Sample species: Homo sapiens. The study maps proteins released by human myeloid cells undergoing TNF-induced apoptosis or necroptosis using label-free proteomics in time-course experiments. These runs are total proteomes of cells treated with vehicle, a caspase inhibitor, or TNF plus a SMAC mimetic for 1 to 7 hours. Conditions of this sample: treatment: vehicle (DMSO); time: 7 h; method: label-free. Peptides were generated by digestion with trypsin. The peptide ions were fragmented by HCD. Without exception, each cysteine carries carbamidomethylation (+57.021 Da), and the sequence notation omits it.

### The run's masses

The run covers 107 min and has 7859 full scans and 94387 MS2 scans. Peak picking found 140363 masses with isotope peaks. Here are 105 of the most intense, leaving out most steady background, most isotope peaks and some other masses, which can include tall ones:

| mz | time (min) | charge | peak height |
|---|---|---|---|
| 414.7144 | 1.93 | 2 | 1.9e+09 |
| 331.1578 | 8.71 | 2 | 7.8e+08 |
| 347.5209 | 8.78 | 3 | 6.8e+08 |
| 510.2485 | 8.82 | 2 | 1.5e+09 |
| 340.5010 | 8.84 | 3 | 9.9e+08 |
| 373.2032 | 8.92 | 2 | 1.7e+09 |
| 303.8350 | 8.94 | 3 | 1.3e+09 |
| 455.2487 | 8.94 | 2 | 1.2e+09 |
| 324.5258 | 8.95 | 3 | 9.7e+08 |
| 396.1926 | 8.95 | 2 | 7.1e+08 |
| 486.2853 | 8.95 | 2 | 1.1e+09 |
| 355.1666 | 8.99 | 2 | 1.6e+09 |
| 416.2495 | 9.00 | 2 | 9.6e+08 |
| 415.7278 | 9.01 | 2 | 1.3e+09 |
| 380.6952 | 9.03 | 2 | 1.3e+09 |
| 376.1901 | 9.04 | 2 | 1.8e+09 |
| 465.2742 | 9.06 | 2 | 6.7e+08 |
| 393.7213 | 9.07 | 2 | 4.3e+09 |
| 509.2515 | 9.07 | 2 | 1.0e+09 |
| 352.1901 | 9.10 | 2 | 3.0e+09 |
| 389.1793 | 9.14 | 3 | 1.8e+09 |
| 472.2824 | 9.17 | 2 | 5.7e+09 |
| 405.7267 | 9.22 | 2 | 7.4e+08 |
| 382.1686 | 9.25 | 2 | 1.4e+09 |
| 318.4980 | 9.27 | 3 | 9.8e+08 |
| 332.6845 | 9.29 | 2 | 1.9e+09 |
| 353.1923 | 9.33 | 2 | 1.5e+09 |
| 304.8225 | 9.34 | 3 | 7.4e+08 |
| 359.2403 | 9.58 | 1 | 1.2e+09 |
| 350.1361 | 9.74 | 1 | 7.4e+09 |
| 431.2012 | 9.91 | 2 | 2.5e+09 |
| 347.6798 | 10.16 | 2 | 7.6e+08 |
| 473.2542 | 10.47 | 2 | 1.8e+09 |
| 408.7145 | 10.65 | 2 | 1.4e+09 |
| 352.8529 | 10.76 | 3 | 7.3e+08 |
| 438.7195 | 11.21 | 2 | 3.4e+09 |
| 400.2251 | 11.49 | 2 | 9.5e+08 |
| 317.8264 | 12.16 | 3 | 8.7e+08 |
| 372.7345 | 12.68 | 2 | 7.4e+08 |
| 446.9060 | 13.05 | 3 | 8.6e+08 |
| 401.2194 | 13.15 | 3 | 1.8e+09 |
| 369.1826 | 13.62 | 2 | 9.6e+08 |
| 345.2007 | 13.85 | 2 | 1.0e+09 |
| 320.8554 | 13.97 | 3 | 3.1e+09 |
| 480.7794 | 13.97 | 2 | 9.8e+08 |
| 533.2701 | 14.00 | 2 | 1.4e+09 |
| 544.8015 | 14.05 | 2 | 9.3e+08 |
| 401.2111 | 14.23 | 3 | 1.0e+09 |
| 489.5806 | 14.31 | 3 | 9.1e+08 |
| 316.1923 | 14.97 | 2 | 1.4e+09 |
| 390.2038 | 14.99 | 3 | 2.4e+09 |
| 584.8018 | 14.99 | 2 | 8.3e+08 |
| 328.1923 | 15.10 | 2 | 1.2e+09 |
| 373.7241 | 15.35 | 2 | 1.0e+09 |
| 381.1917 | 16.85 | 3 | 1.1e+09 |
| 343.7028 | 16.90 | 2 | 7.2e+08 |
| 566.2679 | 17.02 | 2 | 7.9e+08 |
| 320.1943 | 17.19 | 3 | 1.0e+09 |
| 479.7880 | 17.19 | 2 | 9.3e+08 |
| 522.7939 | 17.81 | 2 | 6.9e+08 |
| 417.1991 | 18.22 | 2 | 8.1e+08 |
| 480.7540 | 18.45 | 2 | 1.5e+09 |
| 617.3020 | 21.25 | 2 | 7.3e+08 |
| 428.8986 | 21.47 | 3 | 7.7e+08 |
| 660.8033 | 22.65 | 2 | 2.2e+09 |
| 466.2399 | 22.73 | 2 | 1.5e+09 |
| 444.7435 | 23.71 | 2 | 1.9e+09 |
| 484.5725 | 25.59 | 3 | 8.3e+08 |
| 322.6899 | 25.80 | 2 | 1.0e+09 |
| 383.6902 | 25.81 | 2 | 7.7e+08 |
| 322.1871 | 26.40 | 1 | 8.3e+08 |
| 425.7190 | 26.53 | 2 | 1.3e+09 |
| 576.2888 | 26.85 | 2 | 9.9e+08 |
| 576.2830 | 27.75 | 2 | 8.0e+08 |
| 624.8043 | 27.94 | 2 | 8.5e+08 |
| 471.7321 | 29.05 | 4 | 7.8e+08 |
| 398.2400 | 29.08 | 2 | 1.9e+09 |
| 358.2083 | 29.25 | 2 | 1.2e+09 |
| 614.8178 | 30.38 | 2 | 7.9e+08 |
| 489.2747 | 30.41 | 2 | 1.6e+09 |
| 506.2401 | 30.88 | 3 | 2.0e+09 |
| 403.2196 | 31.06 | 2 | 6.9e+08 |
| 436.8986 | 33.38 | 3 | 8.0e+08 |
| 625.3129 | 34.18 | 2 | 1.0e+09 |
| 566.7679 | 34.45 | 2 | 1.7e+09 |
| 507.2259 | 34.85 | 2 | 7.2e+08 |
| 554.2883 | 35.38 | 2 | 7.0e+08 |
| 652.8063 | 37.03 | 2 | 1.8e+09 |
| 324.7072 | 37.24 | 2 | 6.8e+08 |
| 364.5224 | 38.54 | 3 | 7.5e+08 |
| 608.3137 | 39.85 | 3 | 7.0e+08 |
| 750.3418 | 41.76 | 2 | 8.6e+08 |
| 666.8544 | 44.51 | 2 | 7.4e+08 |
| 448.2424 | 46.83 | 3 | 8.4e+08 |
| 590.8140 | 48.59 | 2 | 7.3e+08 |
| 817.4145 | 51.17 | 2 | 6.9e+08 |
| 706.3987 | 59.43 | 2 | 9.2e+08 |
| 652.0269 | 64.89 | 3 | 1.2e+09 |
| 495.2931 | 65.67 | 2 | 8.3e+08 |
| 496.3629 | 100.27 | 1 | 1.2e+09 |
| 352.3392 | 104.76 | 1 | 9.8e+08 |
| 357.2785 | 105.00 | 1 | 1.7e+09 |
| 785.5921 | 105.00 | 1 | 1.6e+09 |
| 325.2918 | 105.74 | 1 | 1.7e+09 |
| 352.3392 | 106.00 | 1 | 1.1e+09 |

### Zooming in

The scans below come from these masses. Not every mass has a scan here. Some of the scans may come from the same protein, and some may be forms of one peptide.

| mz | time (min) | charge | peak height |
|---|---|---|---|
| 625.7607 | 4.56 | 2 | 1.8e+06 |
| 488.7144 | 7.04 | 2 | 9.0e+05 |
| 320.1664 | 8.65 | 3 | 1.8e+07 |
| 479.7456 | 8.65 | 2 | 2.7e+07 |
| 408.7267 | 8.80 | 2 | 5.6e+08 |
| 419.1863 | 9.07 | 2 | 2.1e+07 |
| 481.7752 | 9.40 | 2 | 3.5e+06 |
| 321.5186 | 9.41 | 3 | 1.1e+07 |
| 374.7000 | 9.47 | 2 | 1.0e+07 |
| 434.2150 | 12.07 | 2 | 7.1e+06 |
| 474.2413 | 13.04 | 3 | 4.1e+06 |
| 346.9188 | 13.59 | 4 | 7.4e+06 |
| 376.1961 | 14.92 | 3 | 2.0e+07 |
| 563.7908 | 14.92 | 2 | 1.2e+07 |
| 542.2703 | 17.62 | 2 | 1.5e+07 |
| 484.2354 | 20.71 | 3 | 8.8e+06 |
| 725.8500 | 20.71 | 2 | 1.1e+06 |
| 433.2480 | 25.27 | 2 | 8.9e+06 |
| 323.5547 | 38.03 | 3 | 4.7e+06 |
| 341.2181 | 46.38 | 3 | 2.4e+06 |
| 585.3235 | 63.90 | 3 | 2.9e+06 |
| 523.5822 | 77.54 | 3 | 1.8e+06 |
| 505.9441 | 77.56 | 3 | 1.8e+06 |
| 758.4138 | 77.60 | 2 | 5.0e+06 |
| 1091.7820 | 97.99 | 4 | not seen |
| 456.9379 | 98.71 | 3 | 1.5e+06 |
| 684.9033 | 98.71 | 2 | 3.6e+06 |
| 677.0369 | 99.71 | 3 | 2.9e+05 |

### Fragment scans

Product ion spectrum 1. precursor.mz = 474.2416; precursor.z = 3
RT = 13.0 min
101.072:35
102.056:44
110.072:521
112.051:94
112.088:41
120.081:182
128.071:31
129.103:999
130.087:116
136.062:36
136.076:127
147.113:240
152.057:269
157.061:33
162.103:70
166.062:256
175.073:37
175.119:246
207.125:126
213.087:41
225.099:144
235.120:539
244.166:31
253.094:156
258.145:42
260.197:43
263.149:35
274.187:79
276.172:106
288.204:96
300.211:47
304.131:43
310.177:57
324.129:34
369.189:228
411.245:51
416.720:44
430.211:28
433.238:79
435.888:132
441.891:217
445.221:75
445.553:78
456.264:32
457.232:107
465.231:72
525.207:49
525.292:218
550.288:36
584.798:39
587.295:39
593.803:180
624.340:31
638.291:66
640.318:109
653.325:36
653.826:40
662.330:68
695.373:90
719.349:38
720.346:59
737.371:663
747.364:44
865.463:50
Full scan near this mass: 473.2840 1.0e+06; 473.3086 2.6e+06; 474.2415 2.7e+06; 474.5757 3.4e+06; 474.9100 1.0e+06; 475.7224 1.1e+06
Peak annotations: imm H at 110.07, imm R-NH3 at 112.09, imm F at 120.08, internal SS-H2O at 157.06, internal SS at 175.07, y1 at 175.12, a2 at 207.13, internal PD at 213.09, internal HS at 225.10, b2 at 235.12, y4²⁺ at 263.15, y2 at 274.19, internal FK at 276.17, y6²⁺ at 369.19, y3 at 411.25, y7²⁺ at 433.24, y11³⁺ at 441.89, y4 at 525.29, y9²⁺ at 550.29, y10-H2O²⁺ at 584.80, y10²⁺ at 593.80, y5 at 640.32, y11-H2O²⁺ at 653.33, y11-H2O²⁺ isotope at 653.83, y11²⁺ at 662.33, y6-NH3 at 720.35, y6 at 737.37, y7 at 865.46
Peptide call: PHSSFKPDNHVR
Posterior probability: 0.99
Not ruled out: -
From: Protein PRRC2C (PRRC2C, Q9Y520)

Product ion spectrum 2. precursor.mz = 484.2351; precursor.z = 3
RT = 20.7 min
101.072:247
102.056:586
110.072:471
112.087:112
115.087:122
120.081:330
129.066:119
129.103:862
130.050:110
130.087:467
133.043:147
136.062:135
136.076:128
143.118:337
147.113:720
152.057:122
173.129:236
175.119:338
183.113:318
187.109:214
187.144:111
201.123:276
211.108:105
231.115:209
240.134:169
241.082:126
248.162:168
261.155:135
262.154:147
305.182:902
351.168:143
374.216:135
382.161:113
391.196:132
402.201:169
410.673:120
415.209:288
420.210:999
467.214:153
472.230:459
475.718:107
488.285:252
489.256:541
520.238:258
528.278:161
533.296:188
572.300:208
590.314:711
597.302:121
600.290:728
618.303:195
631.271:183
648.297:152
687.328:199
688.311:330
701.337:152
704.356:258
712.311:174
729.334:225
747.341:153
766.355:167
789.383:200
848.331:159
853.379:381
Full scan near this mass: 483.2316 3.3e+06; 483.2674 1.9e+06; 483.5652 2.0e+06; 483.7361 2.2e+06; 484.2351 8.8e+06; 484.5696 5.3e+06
Peak annotations: imm Q at 101.07, a1 at 102.06, imm R-NH3 at 112.09, imm F at 120.08, y1-H2O at 129.10, y1-NH3 at 130.09, y1 at 147.11, y2 at 248.16, y3 at 305.18, y4-H2O at 402.20, b3-H2O at 415.21, y4 at 420.21, b4-H2O at 472.23, internal FRGQ at 489.26, y5 at 533.30, y6-H2O at 572.30, y6 at 590.31, b5-H2O at 600.29, b5 at 618.30, y7-NH3 at 687.33, y7 at 704.36, b6-H2O at 729.33, b6 at 747.34
Peptide call: EFRGQENGLDGTK
Posterior probability: 0.99
Not ruled out: -
From: Ubiquitin-associated protein 2-like (UBAP2L, Q14157)

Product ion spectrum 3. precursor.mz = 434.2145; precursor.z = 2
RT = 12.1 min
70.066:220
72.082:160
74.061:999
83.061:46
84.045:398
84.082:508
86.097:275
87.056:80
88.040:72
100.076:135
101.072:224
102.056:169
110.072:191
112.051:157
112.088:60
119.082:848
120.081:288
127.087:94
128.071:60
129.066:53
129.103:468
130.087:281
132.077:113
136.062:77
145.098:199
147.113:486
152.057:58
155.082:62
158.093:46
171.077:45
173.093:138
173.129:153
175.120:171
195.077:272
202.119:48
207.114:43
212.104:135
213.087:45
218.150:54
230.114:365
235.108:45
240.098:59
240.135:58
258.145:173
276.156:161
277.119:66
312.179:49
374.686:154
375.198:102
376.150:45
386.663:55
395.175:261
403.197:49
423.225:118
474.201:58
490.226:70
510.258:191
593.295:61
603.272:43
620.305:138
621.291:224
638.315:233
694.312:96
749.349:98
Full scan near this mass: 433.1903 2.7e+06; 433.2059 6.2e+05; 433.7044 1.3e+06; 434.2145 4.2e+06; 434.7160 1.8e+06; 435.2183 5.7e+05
Peak annotations: a1 at 74.06, imm E-H2O at 84.05, imm K-NH3 at 84.08, imm Q at 101.07, imm E at 102.06, imm F at 120.08, y1-H2O at 129.10, y1-NH3 at 130.09, y1 at 147.11, a2 at 202.12, b2-H2O at 212.10, b2-NH3 at 213.09, b2 at 230.11, y2-H2O at 258.15, y2 at 276.16, y6-H2O²⁺ at 374.69, y3 at 423.23, y4 at 510.26, y5-H2O at 620.31, y5-NH3 at 621.29, y5 at 638.32, y6-NH3 at 749.35
Peptide call: TQQSFEK
Posterior probability: 0.99
Not ruled out: -
From: Ubiquitin-associated protein 2-like (UBAP2L, Q14157)

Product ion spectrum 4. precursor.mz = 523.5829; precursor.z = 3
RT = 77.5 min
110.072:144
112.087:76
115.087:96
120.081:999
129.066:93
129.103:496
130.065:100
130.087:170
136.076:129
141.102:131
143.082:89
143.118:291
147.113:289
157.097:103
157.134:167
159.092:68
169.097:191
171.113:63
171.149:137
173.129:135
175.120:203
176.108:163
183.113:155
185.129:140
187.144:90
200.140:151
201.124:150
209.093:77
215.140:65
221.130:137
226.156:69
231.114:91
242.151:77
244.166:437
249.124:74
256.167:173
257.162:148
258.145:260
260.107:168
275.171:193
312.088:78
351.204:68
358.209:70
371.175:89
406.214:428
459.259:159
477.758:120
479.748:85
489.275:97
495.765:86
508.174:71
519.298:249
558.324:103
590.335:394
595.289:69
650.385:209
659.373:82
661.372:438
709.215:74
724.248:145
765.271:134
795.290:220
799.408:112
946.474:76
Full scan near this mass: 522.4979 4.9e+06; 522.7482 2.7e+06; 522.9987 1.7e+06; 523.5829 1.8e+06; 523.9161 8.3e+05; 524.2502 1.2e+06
Peak annotations: a2 at 129.10, y1-NH3 at 130.09, y1 at 147.11, b2 at 157.10, internal GAI at 242.15, internal AIA at 256.17, a3 at 257.16, y2-NH3 at 258.15, y2 at 275.17, y3 at 406.21, y4 at 519.30, y5 at 590.34, y6 at 661.37, b7 at 724.25, b8 at 795.29
Peptide call: VGQLSEGAIAAIMQK with an iron(III) ion in place of three protons (+52.911 Da) (unlocalised)
Posterior probability: 0.90
Not ruled out: -
From: Replication protein A 70 kDa DNA-binding subunit (RPA1, P27694)

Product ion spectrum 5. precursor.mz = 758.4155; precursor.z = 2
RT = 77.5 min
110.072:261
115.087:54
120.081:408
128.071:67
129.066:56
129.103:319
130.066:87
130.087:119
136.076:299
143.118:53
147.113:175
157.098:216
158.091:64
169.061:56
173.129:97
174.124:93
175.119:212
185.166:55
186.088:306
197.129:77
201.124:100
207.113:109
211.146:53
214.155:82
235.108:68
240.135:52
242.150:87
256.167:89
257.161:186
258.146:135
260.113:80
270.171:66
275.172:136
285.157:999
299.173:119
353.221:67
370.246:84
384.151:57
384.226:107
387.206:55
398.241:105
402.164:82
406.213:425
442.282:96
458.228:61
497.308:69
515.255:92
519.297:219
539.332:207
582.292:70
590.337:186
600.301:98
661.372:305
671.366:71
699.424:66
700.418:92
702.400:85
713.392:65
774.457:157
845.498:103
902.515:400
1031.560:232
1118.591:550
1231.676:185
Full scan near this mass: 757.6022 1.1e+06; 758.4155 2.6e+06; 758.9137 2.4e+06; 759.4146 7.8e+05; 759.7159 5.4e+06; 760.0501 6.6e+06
Relative to scan 4, the neutral mass is about 52.91 Da lighter. The peaks in common include scan 4's b2, y1, y2, y3, y4, y5 and y6.
Peak annotations: internal GA at 129.07, a2 at 129.10, y1-NH3 at 130.09, y1 at 147.11, b2 at 157.10, internal GQ-CO at 158.09, internal LS-CO at 173.13, internal GQ at 186.09, internal LS at 201.12, internal QL-CO at 214.16, internal QL at 242.15, internal AIA at 256.17, a3 at 257.16, y2-NH3 at 258.15, y2 at 275.17, b3 at 285.16, internal GQL at 299.17, a4 at 370.25, internal AAIM at 387.21, b4 at 398.24, y3 at 406.21, internal QLSE at 458.23, y4 at 519.30, y5 at 590.34, y6 at 661.37, y13-H2O²⁺ at 671.37, y7 at 774.46, y8 at 845.50, y9 at 902.52, y10 at 1031.56, y11 at 1118.59, y12 at 1231.68
Peptide call: VGQLSEGAIAAIMQK
Posterior probability: 0.99
Not ruled out: -
From: Replication protein A 70 kDa DNA-binding subunit (RPA1, P27694)
Probable second peptide in the scan: SGDAAIVDM[Oxidation]VPGKPM[Oxidation]CVESFSDYPPLGR, charge 4, m/z 757.60; its peaks: y1 at 175.12, b5 at 402.16, y4 at 442.28, y5 at 539.33, y6 at 702.40

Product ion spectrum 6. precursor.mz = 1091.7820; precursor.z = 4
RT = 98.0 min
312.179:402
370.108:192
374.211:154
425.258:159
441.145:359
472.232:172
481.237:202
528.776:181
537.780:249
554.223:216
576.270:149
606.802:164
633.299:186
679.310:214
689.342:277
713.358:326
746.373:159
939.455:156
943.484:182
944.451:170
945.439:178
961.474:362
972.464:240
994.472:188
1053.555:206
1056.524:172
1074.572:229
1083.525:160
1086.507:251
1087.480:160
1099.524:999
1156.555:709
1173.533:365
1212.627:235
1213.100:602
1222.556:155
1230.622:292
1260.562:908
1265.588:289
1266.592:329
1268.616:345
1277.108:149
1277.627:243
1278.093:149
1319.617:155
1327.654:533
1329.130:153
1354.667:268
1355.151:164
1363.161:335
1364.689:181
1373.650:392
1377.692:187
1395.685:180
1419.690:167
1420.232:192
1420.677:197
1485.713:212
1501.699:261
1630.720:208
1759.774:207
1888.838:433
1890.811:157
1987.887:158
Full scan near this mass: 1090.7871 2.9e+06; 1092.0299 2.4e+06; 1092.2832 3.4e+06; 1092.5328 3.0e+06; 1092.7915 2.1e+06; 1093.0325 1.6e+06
Peak annotations: y2 at 312.18, b3 at 374.21, y3 at 425.26, b5 at 576.27, b6 at 633.30, y5 at 713.36, b7 at 746.37, b9-NH3 at 944.45, b9 at 961.47, y7 at 972.46, b10-H2O at 1056.52, y8 at 1086.51, y18²⁺ at 1099.52, y19²⁺ at 1156.56, y9 at 1173.53, y20²⁺ at 1213.10, b12-H2O at 1230.62, y10 at 1260.56, y21-NH3²⁺ at 1268.62, y21²⁺ at 1277.11, y22²⁺ at 1327.65, y23-NH3²⁺ at 1354.67, y23²⁺ at 1363.16, y11 at 1373.65, b13-H2O at 1377.69, b13 at 1395.69, y24²⁺ at 1419.69, y12 at 1501.70, y13 at 1630.72, y14 at 1759.77, y15 at 1888.84, y16 at 1987.89
Peptide call: LLM[Oxidation]SDGLNTLSSFMLATQLNPLVEEEQLSSNCVCQIHR
Posterior probability: 0.99
Not ruled out: -
From: Replication protein A 70 kDa DNA-binding subunit (RPA1, P27694)

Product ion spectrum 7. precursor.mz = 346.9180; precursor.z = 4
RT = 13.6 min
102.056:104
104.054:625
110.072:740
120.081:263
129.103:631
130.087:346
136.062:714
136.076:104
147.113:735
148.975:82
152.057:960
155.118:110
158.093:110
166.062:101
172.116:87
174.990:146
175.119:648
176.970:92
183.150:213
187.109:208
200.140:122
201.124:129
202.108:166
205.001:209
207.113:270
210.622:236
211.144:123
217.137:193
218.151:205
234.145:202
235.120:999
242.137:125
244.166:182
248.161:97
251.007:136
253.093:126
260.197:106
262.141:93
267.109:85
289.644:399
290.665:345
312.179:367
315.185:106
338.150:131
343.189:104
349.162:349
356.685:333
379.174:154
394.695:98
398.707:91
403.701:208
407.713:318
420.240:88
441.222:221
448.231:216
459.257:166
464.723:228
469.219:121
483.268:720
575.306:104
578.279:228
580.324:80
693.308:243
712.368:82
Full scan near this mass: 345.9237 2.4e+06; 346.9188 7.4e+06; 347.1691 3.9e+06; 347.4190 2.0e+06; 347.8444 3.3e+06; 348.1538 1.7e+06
Peak annotations: imm E at 102.06, imm M at 104.05, imm H at 110.07, y1-NH3 at 158.09, y1 at 175.12, b2 at 235.12, y4²⁺ at 289.64, y2 at 312.18, y5-H2O²⁺ at 338.15, b3 at 349.16, y6-H2O²⁺ at 394.70, y6²⁺ at 403.70, y3 at 441.22, b4 at 448.23, y7²⁺ at 469.22, y4 at 578.28, y5 at 693.31
Peptide call: PHNVMIDHEHR
Posterior probability: 0.99
Not ruled out: -
From: Casein kinase II subunit alpha (CSNK2A1, P68400) (or a close relative)

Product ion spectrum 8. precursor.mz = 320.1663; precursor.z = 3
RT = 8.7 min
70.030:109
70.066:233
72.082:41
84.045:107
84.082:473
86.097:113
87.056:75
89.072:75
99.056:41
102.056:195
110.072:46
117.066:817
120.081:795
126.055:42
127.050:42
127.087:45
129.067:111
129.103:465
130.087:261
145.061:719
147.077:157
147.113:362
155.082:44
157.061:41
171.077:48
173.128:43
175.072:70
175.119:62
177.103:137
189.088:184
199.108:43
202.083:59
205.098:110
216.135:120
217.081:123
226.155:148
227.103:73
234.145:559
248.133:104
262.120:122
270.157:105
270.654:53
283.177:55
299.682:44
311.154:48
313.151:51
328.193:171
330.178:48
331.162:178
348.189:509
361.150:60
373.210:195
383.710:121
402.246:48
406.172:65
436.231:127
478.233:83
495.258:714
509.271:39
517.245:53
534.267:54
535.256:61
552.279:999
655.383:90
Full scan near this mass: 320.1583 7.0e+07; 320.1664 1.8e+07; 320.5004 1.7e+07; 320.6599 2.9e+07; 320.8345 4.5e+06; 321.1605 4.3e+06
Peak annotations: imm P at 70.07, imm E-H2O at 84.05, imm K-NH3 at 84.08, imm E at 102.06, y1-H2O at 129.10, y1-NH3 at 130.09, a2 at 147.08, y1 at 147.11, b2-H2O at 157.06, b2 at 175.07, y5²⁺ at 299.68, y6²⁺ at 328.19, y3 at 373.21, y7-H2O²⁺ at 383.71, y8²⁺ at 436.23, y6 at 655.38
Peptide call: SSEGPKPEK
Posterior probability: 0.99
Not ruled out: -
From: Protein PRRC2C (PRRC2C, Q9Y520)

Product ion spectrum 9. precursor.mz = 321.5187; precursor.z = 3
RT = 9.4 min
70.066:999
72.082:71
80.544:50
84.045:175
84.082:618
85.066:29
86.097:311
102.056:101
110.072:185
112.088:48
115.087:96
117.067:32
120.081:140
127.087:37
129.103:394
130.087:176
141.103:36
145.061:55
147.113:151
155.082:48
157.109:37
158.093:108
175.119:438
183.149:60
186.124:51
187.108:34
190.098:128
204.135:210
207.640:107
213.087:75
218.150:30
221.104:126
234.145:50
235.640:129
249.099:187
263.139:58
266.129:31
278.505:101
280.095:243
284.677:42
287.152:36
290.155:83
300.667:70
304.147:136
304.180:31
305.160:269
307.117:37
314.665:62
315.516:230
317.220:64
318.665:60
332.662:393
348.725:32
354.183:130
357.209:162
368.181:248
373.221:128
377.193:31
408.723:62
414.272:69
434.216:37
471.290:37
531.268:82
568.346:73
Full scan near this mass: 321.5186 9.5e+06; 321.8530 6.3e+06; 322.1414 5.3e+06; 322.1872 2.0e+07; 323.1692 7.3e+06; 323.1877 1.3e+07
Peak annotations: imm P at 70.07, imm E-H2O at 84.05, imm K-NH3 at 84.08, imm L/I at 86.10, a1 at 102.06, imm H at 110.07, y1-H2O at 129.10, y1-NH3 at 130.09, y1 at 147.11, y2-H2O at 186.12, y2-NH3 at 187.11, y2 at 204.14, y4²⁺ at 207.64, b2-H2O at 249.10, y8³⁺ at 278.51, y6²⁺ at 284.68, b6-H2O²⁺ at 314.67, precursor-H2O³⁺ at 315.52, y3 at 317.22, y7²⁺ at 348.73, b3-H2O at 377.19, b8²⁺ at 408.72, y4 at 414.27, y5 at 471.29, b5-H2O at 531.27, y6 at 568.35
Peptide call: EHKPGPIGK
Posterior probability: 0.99
Not ruled out: -
From: Protein PRRC2C (PRRC2C, Q9Y520)

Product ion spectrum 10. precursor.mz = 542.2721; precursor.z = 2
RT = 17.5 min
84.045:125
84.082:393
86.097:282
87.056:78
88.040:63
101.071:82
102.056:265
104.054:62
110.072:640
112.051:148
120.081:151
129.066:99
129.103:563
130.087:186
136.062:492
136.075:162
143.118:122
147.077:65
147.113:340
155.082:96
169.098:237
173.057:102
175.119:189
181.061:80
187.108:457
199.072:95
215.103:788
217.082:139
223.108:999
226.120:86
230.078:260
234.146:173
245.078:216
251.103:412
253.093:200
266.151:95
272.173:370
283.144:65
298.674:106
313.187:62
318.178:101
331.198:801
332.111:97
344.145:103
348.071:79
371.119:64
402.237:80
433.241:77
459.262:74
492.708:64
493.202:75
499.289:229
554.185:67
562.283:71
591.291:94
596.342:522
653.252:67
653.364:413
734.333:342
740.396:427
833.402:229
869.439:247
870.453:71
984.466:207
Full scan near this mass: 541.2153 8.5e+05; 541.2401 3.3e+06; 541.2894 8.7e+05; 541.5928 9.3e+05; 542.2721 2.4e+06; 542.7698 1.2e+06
Peak annotations: imm E-H2O at 84.05, imm K-NH3 at 84.08, imm D at 88.04, imm E at 102.06, y1-H2O at 129.10, y1-NH3 at 130.09, y1 at 147.11, a2 at 187.11, b2 at 215.10, y2 at 234.15, internal PPA at 266.15, y6²⁺ at 298.67, y3-H2O at 313.19, y7-H2O²⁺ at 318.18, y3 at 331.20, internal DES at 332.11, b3 at 344.15, y4 at 402.24, y5 at 499.29, y6 at 596.34, y7 at 653.36, y8 at 740.40, y9 at 869.44, y10 at 984.47
Peptide call: VDESGPPAPSK
Posterior probability: 0.99
Not ruled out: -
From: Sister chromatid cohesion protein PDS5 homolog A (PDS5A, Q29RF7)

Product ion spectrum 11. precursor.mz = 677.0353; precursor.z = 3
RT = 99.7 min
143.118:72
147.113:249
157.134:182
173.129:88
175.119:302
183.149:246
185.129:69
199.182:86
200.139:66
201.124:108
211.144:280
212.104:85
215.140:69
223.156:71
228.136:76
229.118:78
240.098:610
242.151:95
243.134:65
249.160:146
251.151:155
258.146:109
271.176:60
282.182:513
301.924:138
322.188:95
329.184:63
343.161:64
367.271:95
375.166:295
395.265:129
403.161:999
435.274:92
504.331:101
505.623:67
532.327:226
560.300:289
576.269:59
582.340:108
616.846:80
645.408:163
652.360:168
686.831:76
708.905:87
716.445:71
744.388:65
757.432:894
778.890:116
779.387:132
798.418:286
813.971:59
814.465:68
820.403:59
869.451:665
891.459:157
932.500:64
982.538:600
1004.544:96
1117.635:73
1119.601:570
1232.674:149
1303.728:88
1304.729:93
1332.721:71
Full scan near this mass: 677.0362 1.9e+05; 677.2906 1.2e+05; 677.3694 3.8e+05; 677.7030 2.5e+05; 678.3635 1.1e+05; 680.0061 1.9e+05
Peak annotations: internal LA-CO at 157.13, y1 at 175.12, internal LP-CO at 183.15, internal LA at 185.13, internal LP at 211.14, a2 at 212.10, internal LH-CO at 223.16, b2 at 240.10, internal LH at 251.15, y2-NH3 at 271.18, internal PLA at 282.18, internal ALH at 322.19, a3 at 375.17, internal LPLA at 395.27, b3 at 403.16, y3 at 435.27, internal PLALH at 532.33, y9²⁺ at 560.30, y4 at 582.34, y10²⁺ at 616.85, internal PLALHL at 645.41, y11²⁺ at 652.36, y12²⁺ at 708.91, y13²⁺ at 757.43, y6 at 798.42, y14²⁺ at 813.97, y7 at 869.45, y8 at 982.54, y9 at 1119.60, y10 at 1232.67, y11 at 1303.73, y11 isotope at 1304.73
Peptide call: [Gln->pyro-Glu]-QQYLPLALHLASEFFLR
Posterior probability: 0.99
Not ruled out: -
From: Sister chromatid cohesion protein PDS5 homolog A (PDS5A, Q29RF7)

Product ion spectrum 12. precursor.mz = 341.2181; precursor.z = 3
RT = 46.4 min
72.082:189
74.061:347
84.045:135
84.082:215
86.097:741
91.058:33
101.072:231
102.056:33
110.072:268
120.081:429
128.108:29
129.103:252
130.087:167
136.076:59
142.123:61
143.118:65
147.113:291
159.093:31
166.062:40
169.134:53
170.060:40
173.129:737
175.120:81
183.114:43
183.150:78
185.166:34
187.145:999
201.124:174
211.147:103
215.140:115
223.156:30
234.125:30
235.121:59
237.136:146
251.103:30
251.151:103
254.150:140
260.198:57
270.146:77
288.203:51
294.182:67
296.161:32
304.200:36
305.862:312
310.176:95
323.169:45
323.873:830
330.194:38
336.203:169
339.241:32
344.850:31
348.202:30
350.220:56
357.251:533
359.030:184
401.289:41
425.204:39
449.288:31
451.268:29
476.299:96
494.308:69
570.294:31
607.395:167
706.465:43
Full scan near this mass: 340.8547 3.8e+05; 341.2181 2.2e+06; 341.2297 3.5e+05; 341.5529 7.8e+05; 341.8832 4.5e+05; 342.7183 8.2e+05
Peak annotations: imm V at 72.08, y1²⁺ at 74.06, imm K-NH3 at 84.08, imm L/I at 86.10, imm H at 110.07, y1-H2O at 129.10, y1-NH3 at 130.09, y1 at 147.11, internal TV-CO at 173.13, internal TV-H2O at 183.11, internal PL-CO at 183.15, a2 at 187.15, internal TV at 201.12, internal PL at 211.15, b2 at 215.14, internal LH-CO at 223.16, internal HP at 235.12, internal LH at 251.15, y2 at 260.20, y5²⁺ at 304.20, y3-H2O at 339.24, internal LHP at 348.20, internal VLH at 350.22, y3 at 357.25, internal TVLH at 451.27, y4-H2O at 476.30, y4 at 494.31, y5 at 607.40, y6 at 706.47
Peptide call: TLTVLHPLK
Posterior probability: 0.99
Not ruled out: -
From: Protein YIPF5 (YIPF5, Q969M3)

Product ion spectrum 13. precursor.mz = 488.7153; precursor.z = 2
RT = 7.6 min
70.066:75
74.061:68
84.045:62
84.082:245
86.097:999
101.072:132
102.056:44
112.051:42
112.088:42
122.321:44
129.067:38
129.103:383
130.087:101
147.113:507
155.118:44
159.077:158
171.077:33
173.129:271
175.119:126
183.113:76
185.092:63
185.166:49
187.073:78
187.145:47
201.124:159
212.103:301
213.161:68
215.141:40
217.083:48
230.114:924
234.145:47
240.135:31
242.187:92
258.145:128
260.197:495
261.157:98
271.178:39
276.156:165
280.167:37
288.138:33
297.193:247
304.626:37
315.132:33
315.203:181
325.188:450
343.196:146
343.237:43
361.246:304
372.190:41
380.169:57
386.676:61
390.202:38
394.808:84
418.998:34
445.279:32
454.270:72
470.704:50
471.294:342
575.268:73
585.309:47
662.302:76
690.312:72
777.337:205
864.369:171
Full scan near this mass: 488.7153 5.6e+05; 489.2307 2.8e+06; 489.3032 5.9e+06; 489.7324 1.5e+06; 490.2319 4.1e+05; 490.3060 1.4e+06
Peak annotations: imm P at 70.07, imm E-H2O at 84.05, imm K-NH3 at 84.08, imm Q at 101.07, imm E at 102.06, y1-H2O at 129.10, y1-NH3 at 130.09, y1 at 147.11, a2 at 159.08, b2 at 187.07, y2 at 234.15, y5²⁺ at 288.14, b3 at 315.13, y7-H2O²⁺ at 386.68, y5 at 575.27, y6 at 662.30
Peptide call: DAQSPDESK
Posterior probability: 0.90
Not ruled out: -
From: Sister chromatid cohesion protein PDS5 homolog A (PDS5A, Q29RF7)
Probable second peptide in the scan: LSSGNEENK, charge 2, m/z 489.23; its peaks: b2 at 201.12, y2 at 261.16, y3 at 390.20, y6 at 690.31, y7 at 777.34, y8 at 864.37

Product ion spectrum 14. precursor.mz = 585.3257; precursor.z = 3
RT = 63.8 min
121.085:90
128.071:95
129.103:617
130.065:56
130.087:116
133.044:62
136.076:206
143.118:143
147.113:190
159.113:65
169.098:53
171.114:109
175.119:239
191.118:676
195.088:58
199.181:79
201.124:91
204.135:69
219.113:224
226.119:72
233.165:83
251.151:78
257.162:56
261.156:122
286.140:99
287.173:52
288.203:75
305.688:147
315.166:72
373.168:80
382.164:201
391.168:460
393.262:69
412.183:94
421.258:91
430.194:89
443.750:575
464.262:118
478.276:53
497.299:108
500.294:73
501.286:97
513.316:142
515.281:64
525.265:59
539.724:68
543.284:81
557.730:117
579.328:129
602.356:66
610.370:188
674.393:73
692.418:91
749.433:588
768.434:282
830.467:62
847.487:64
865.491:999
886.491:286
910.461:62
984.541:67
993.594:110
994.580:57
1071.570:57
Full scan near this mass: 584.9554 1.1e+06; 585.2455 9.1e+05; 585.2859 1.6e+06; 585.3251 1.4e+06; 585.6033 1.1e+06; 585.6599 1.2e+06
Peak annotations: y1 at 175.12, a2 at 191.12, b2 at 219.11, y5²⁺ at 257.16, internal GID at 286.14, y6²⁺ at 305.69, internal GSGI at 315.17, y10²⁺ at 497.30, y5 at 513.32, precursor-H2O³⁺ at 579.33, y6 at 610.37, y8 at 768.43, y9-H2O at 847.49, y9 at 865.49, y10 at 993.59
Peptide call: AFGSGIDIKPGTPPIAGR
Posterior probability: 0.90
Not ruled out: -
From: Protein PRRC2C (PRRC2C, Q9Y520)

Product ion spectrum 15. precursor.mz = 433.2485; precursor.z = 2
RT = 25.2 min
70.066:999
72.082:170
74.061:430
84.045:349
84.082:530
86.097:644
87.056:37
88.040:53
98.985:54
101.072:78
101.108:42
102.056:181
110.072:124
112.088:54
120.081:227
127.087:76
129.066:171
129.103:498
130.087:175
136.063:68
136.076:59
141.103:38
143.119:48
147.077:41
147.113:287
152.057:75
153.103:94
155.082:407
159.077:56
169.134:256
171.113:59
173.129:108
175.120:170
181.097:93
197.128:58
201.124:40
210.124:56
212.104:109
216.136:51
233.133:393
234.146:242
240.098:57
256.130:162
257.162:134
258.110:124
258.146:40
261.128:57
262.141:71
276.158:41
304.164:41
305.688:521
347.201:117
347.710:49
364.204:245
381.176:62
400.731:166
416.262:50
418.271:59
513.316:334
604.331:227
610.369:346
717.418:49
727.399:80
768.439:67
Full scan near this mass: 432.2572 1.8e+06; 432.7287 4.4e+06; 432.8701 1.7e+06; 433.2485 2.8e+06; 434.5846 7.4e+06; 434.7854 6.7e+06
Relative to scan 14, this peptide measures about 888.47 Da lighter. Shared peaks include scan 14's y1, y5, y5²⁺, y6, y6²⁺ and y8.
Peak annotations: imm P at 70.07, imm T at 74.06, imm L/I at 86.10, imm R-NH3 at 112.09, a2 at 127.09, b2 at 155.08, y1 at 175.12, b3 at 256.13, y5²⁺ at 257.16, y6²⁺ at 305.69, y4 at 416.26, y5 at 513.32, y6 at 610.37, y8 at 768.44
Peptide call: PGTPPIAGR
Posterior probability: 0.99
Not ruled out: -
From: Protein PRRC2C (PRRC2C, Q9Y520)

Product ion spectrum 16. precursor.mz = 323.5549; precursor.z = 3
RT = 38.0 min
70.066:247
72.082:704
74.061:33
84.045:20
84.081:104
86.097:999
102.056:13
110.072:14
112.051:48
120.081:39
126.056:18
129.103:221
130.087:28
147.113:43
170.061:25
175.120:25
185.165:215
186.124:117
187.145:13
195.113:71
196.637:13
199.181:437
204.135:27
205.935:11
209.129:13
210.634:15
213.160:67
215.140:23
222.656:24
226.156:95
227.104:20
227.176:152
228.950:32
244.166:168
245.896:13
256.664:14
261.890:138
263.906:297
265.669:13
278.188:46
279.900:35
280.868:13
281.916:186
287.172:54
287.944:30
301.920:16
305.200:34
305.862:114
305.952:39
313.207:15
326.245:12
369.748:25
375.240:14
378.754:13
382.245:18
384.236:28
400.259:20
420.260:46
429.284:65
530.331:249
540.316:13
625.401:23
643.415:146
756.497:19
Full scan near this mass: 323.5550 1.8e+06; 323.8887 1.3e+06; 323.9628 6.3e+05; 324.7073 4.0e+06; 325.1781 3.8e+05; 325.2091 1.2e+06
Peak annotations: imm P at 70.07, imm V at 72.08, y1²⁺ at 74.06, imm K-NH3 at 84.08, imm L/I at 86.10, y1-H2O at 129.10, y1-NH3 at 130.09, y1 at 147.11, a2 at 185.17, internal GK at 186.12, internal LT-CO at 187.15, internal LL-CO at 199.18, b2 at 213.16, internal LT at 215.14, y2-H2O at 226.16, internal LL at 227.18, y2 at 244.17, y5-H2O²⁺ at 256.66, y5²⁺ at 265.67, internal TGK at 287.17, y6-H2O²⁺ at 313.21, b3 at 326.25, y7-H2O²⁺ at 369.75, y7²⁺ at 378.75, internal LTGK at 400.26, y4 at 429.28, y5 at 530.33, y6-H2O at 625.40, y6 at 643.42, y7 at 756.50
Peptide call: VLLLTGKPK
Posterior probability: 0.99
Not ruled out: -
From: Sister chromatid cohesion protein PDS5 homolog A (PDS5A, Q29RF7)

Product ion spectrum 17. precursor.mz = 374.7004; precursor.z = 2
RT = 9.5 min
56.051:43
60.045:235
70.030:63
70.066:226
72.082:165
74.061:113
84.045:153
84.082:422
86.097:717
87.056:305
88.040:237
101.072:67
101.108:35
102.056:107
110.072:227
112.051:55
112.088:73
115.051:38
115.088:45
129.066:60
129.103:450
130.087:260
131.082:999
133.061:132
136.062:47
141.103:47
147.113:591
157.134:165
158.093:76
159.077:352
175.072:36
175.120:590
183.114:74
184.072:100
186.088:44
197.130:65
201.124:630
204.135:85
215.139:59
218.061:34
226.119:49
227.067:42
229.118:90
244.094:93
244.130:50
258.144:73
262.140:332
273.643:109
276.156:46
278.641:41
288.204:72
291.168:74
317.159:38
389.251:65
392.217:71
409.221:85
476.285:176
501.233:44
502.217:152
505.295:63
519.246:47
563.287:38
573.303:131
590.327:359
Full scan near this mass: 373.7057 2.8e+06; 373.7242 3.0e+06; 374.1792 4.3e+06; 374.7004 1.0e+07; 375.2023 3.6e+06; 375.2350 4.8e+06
Peak annotations: a1 at 60.05, imm T at 74.06, imm L/I at 86.10, imm N at 87.06, imm R-NH3 at 112.09, a2 at 131.08, y1-NH3 at 158.09, b2 at 159.08, y1 at 175.12, y2 at 288.20, y3 at 389.25, y4 at 476.29, y5-NH3 at 573.30, y5 at 590.33
Peptide call: SANSTLR
Posterior probability: 0.99
Not ruled out: -
From: Sister chromatid cohesion protein PDS5 homolog A (PDS5A, Q29RF7) (or a close relative)

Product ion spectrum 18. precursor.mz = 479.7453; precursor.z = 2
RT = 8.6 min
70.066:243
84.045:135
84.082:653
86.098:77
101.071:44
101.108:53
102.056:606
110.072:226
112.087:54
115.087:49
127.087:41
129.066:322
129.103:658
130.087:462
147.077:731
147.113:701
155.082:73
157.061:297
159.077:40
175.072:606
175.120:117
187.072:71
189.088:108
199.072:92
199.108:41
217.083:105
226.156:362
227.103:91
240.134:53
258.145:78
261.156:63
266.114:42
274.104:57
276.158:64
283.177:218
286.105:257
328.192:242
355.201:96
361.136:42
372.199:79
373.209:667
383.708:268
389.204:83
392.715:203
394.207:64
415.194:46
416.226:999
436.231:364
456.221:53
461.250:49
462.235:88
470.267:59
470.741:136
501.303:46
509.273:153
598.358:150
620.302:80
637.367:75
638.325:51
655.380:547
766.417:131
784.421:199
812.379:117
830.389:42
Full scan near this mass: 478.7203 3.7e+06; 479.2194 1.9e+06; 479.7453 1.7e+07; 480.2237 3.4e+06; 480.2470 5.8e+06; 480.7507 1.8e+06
Same neutral mass as scan 8, at another charge and at about the same time. Shared peaks include scan 8's b2, y1, y3, y6, y6²⁺ and y8²⁺.
Peak annotations: imm P at 70.07, imm E-H2O at 84.05, imm K-NH3 at 84.08, imm K at 101.11, imm E at 102.06, internal GP-CO at 127.09, y1-H2O at 129.10, y1-NH3 at 130.09, a2 at 147.08, y1 at 147.11, internal GP at 155.08, b2-H2O at 157.06, internal EG-CO at 159.08, b2 at 175.07, internal EG at 187.07, internal SE-CO at 189.09, internal SE-H2O at 199.07, internal PE-CO at 199.11, internal SE at 217.08, internal PK at 226.16, internal PE at 227.10, y2-H2O at 258.15, internal SEG at 274.10, y2 at 276.16, internal GPK at 283.18, b3-H2O at 286.11, y6²⁺ at 328.19, y3-H2O at 355.20, b4 at 361.14, y3 at 373.21, y7-H2O²⁺ at 383.71, y7²⁺ at 392.72, y8²⁺ at 436.23, precursor-H2O²⁺ at 470.74, y4 at 501.30, y5 at 598.36, y6-H2O at 637.37, y6 at 655.38, y7-H2O at 766.42, y7 at 784.42, b8 at 812.38
Peptide call: SSEGPKPEK
Posterior probability: 0.99
Not ruled out: -
From: Protein PRRC2C (PRRC2C, Q9Y520)

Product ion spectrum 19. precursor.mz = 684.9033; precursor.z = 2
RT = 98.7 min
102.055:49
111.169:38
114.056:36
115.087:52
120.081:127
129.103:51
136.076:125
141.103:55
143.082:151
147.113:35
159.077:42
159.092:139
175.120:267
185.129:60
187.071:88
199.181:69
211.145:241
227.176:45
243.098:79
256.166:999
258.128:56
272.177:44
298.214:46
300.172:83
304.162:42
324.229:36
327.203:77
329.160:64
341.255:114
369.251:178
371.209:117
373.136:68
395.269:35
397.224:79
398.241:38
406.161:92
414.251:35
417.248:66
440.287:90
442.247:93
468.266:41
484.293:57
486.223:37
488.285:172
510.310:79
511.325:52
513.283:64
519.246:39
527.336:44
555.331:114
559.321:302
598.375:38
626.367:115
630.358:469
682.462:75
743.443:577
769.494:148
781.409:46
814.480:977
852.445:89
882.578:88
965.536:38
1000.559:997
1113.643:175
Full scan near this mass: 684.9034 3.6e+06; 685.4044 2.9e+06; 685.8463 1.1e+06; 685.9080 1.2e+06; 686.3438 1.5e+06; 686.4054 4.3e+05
Peak annotations: imm E at 102.06, a2 at 115.09, b2 at 143.08, imm W at 159.09, y1 at 175.12, internal AL at 185.13, internal LL-CO at 199.18, internal LL at 227.18, b3 at 256.17, internal LW-CO at 272.18, internal ALL at 298.21, internal LW at 300.17, y2 at 304.16, internal ALAA at 327.20, a4 at 341.26, b4 at 369.25, internal LWA at 371.21, y3 at 417.25, internal WALA at 442.25, internal ALLW at 484.29, y4 at 488.29, a5 at 527.34, b5 at 555.33, y5 at 559.32, a6 at 598.38, b6 at 626.37, y6 at 630.36, y7 at 743.44, y8 at 814.48, y9 at 1000.56, y10 at 1113.64
Peptide call: AALLWALAAALER
Posterior probability: 0.99
Not ruled out: -
From: Aldehyde dehydrogenase family 16 member A1 (ALDH16A1, Q8IZ83)

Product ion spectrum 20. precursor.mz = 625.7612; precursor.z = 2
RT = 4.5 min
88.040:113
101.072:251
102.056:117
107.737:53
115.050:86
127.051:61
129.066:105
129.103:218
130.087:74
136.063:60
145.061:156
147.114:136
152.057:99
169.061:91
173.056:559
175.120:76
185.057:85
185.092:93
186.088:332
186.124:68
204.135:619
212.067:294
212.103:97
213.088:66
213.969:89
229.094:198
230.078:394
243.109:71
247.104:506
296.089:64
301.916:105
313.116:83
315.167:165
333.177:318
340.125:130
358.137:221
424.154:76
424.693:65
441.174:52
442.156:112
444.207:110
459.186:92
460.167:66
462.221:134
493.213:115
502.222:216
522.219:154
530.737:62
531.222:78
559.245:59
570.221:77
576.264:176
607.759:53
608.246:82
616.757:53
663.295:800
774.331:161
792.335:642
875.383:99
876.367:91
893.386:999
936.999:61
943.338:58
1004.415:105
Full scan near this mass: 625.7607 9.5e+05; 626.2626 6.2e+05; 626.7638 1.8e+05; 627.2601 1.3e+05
Peak annotations: a1 at 88.04, imm Q at 101.07, imm E at 102.06, internal GG at 115.05, y1-H2O at 129.10, y1-NH3 at 130.09, a2 at 145.06, y1 at 147.11, b2 at 173.06, internal GQ at 186.09, y2-H2O at 186.12, y2 at 204.14, b3-H2O at 212.07, b3 at 230.08, internal GGQ at 243.11, y3-H2O at 315.17, y3 at 333.18, b4-H2O at 340.13, b4 at 358.14, b5-H2O at 441.17, b5-NH3 at 442.16, y4-H2O at 444.21, b5 at 459.19, internal ESNE at 460.17, y4 at 462.22, y9-H2O²⁺ at 502.22, y10-H2O²⁺ at 530.74, y10-NH3²⁺ at 531.22, b6-H2O at 570.22, y5 at 576.26, precursor-H2O²⁺ at 616.76, y6 at 663.30, y7-H2O at 774.33, y7 at 792.34, y8-H2O at 875.38, y8-NH3 at 876.37, y8 at 893.39, y9-NH3 at 1004.42
Peptide call: DGGQTESNEEGK
Posterior probability: 0.99
Not ruled out: -
From: Ubiquitin-associated protein 2-like (UBAP2L, Q14157)

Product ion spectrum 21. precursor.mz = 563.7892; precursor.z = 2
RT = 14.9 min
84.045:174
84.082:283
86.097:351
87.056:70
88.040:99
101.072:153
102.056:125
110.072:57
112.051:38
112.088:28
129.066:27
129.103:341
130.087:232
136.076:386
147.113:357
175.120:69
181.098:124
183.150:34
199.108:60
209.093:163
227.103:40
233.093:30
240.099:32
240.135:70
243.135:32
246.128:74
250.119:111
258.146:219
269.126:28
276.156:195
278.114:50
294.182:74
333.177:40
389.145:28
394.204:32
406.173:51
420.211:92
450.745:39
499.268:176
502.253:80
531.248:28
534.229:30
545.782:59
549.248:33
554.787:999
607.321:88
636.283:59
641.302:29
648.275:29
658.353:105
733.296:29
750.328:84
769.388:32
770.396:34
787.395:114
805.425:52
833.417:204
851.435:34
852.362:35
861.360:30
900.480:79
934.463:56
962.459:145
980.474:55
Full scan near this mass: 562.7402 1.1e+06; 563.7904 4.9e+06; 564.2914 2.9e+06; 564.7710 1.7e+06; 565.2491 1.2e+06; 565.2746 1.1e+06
Peak annotations: imm E-H2O at 84.05, imm K-NH3 at 84.08, imm L/I at 86.10, a1 at 102.06, imm R-NH3 at 112.09, y1-H2O at 129.10, y1-NH3 at 130.09, y1 at 147.11, a2 at 199.11, b2-H2O at 209.09, b2 at 227.10, internal IE at 243.14, y2-H2O at 258.15, y2 at 276.16, y6²⁺ at 394.20, y7²⁺ at 450.75, y8²⁺ at 499.27, y4 at 502.25, precursor-H2O²⁺ at 554.79, b5-H2O at 607.32, y5 at 658.35, y6-H2O at 769.39, y6 at 787.40, b7-H2O at 833.42, b7 at 851.44, y7 at 900.48, b8-H2O at 962.46, b8 at 980.47
Peptide call: EPIERPEEK
Posterior probability: 0.99
Not ruled out: -
From: Protein PRRC2C (PRRC2C, Q9Y520)

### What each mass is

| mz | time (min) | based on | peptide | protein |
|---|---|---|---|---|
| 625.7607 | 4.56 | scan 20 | DGGQTESNEEGK | UBAP2L |
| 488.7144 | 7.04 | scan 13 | DAQSPDESK | PDS5A |
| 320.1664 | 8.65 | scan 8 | SSEGPKPEK | PRRC2C |
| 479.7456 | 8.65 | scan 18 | SSEGPKPEK | PRRC2C |
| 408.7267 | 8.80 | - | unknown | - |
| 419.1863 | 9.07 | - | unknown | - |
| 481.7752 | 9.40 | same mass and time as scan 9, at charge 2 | EHKPGPIGK | PRRC2C |
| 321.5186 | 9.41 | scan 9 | EHKPGPIGK | PRRC2C |
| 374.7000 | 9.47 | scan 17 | SANSTLR | PDS5A (or a close relative) |
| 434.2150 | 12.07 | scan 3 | TQQSFEK | UBAP2L |
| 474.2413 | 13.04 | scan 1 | PHSSFKPDNHVR | PRRC2C |
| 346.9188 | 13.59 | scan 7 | PHNVMIDHEHR | CSNK2A1 (or a close relative) |
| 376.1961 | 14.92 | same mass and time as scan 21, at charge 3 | EPIERPEEK | PRRC2C |
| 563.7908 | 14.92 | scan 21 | EPIERPEEK | PRRC2C |
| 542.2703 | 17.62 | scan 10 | VDESGPPAPSK | PDS5A |
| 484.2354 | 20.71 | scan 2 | EFRGQENGLDGTK | UBAP2L |
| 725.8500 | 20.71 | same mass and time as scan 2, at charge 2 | EFRGQENGLDGTK | UBAP2L |
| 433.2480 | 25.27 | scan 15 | PGTPPIAGR | PRRC2C |
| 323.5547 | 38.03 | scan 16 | VLLLTGKPK | PDS5A |
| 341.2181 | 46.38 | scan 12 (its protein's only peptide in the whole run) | TLTVLHPLK | YIPF5 (rests on one peptide) |
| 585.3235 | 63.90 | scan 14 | AFGSGIDIKPGTPPIAGR | PRRC2C |
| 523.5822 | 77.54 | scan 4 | VGQLSEGAIAAIMQK, carrying an iron(III) ion in place of three protons (+52.911 Da) at an undetermined site | RPA1 |
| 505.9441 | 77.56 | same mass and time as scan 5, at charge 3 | VGQLSEGAIAAIMQK | RPA1 |
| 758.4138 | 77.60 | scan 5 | VGQLSEGAIAAIMQK | RPA1 |
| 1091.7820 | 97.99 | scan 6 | LLM[Oxidation]SDGLNTLSSFMLATQLNPLVEEEQLSSNCVCQIHR | RPA1 |
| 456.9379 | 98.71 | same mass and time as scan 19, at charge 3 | AALLWALAAALER | ALDH16A1 |
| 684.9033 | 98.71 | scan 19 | AALLWALAAALER | ALDH16A1 |
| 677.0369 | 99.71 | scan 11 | [Gln->pyro-Glu]-QQYLPLALHLASEFFLR | PDS5A |

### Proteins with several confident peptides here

- Scans 1, 8, 9, 14, 15, 18 and 21: 6 peptides of Protein PRRC2C (PRRC2C, Q9Y520). These scans cover residues 958-966, 975-983, 1301-1312, 2111-2119 and 2662-2679 of its 2896 residues.
- Scans 2, 3 and 20: 3 peptides of Ubiquitin-associated protein 2-like (UBAP2L, Q14157). These scans cover residues 110-121, 149-161 and 989-995 of its 1087 residues.
- Scans 4, 5 and 6: 2 peptides of Replication protein A 70 kDa DNA-binding subunit (RPA1, P27694). These scans cover residues 2-16 and 44-81 of its 616 residues.
- Scans 10, 11, 13, 16 and 17: 5 peptides of Sister chromatid cohesion protein PDS5 homolog A (PDS5A, Q29RF7). These scans cover residues 64-80, 856-862, 1062-1070, 1128-1136 and 1257-1267 of its 1337 residues. 1 of the peptides could also come from a close relative.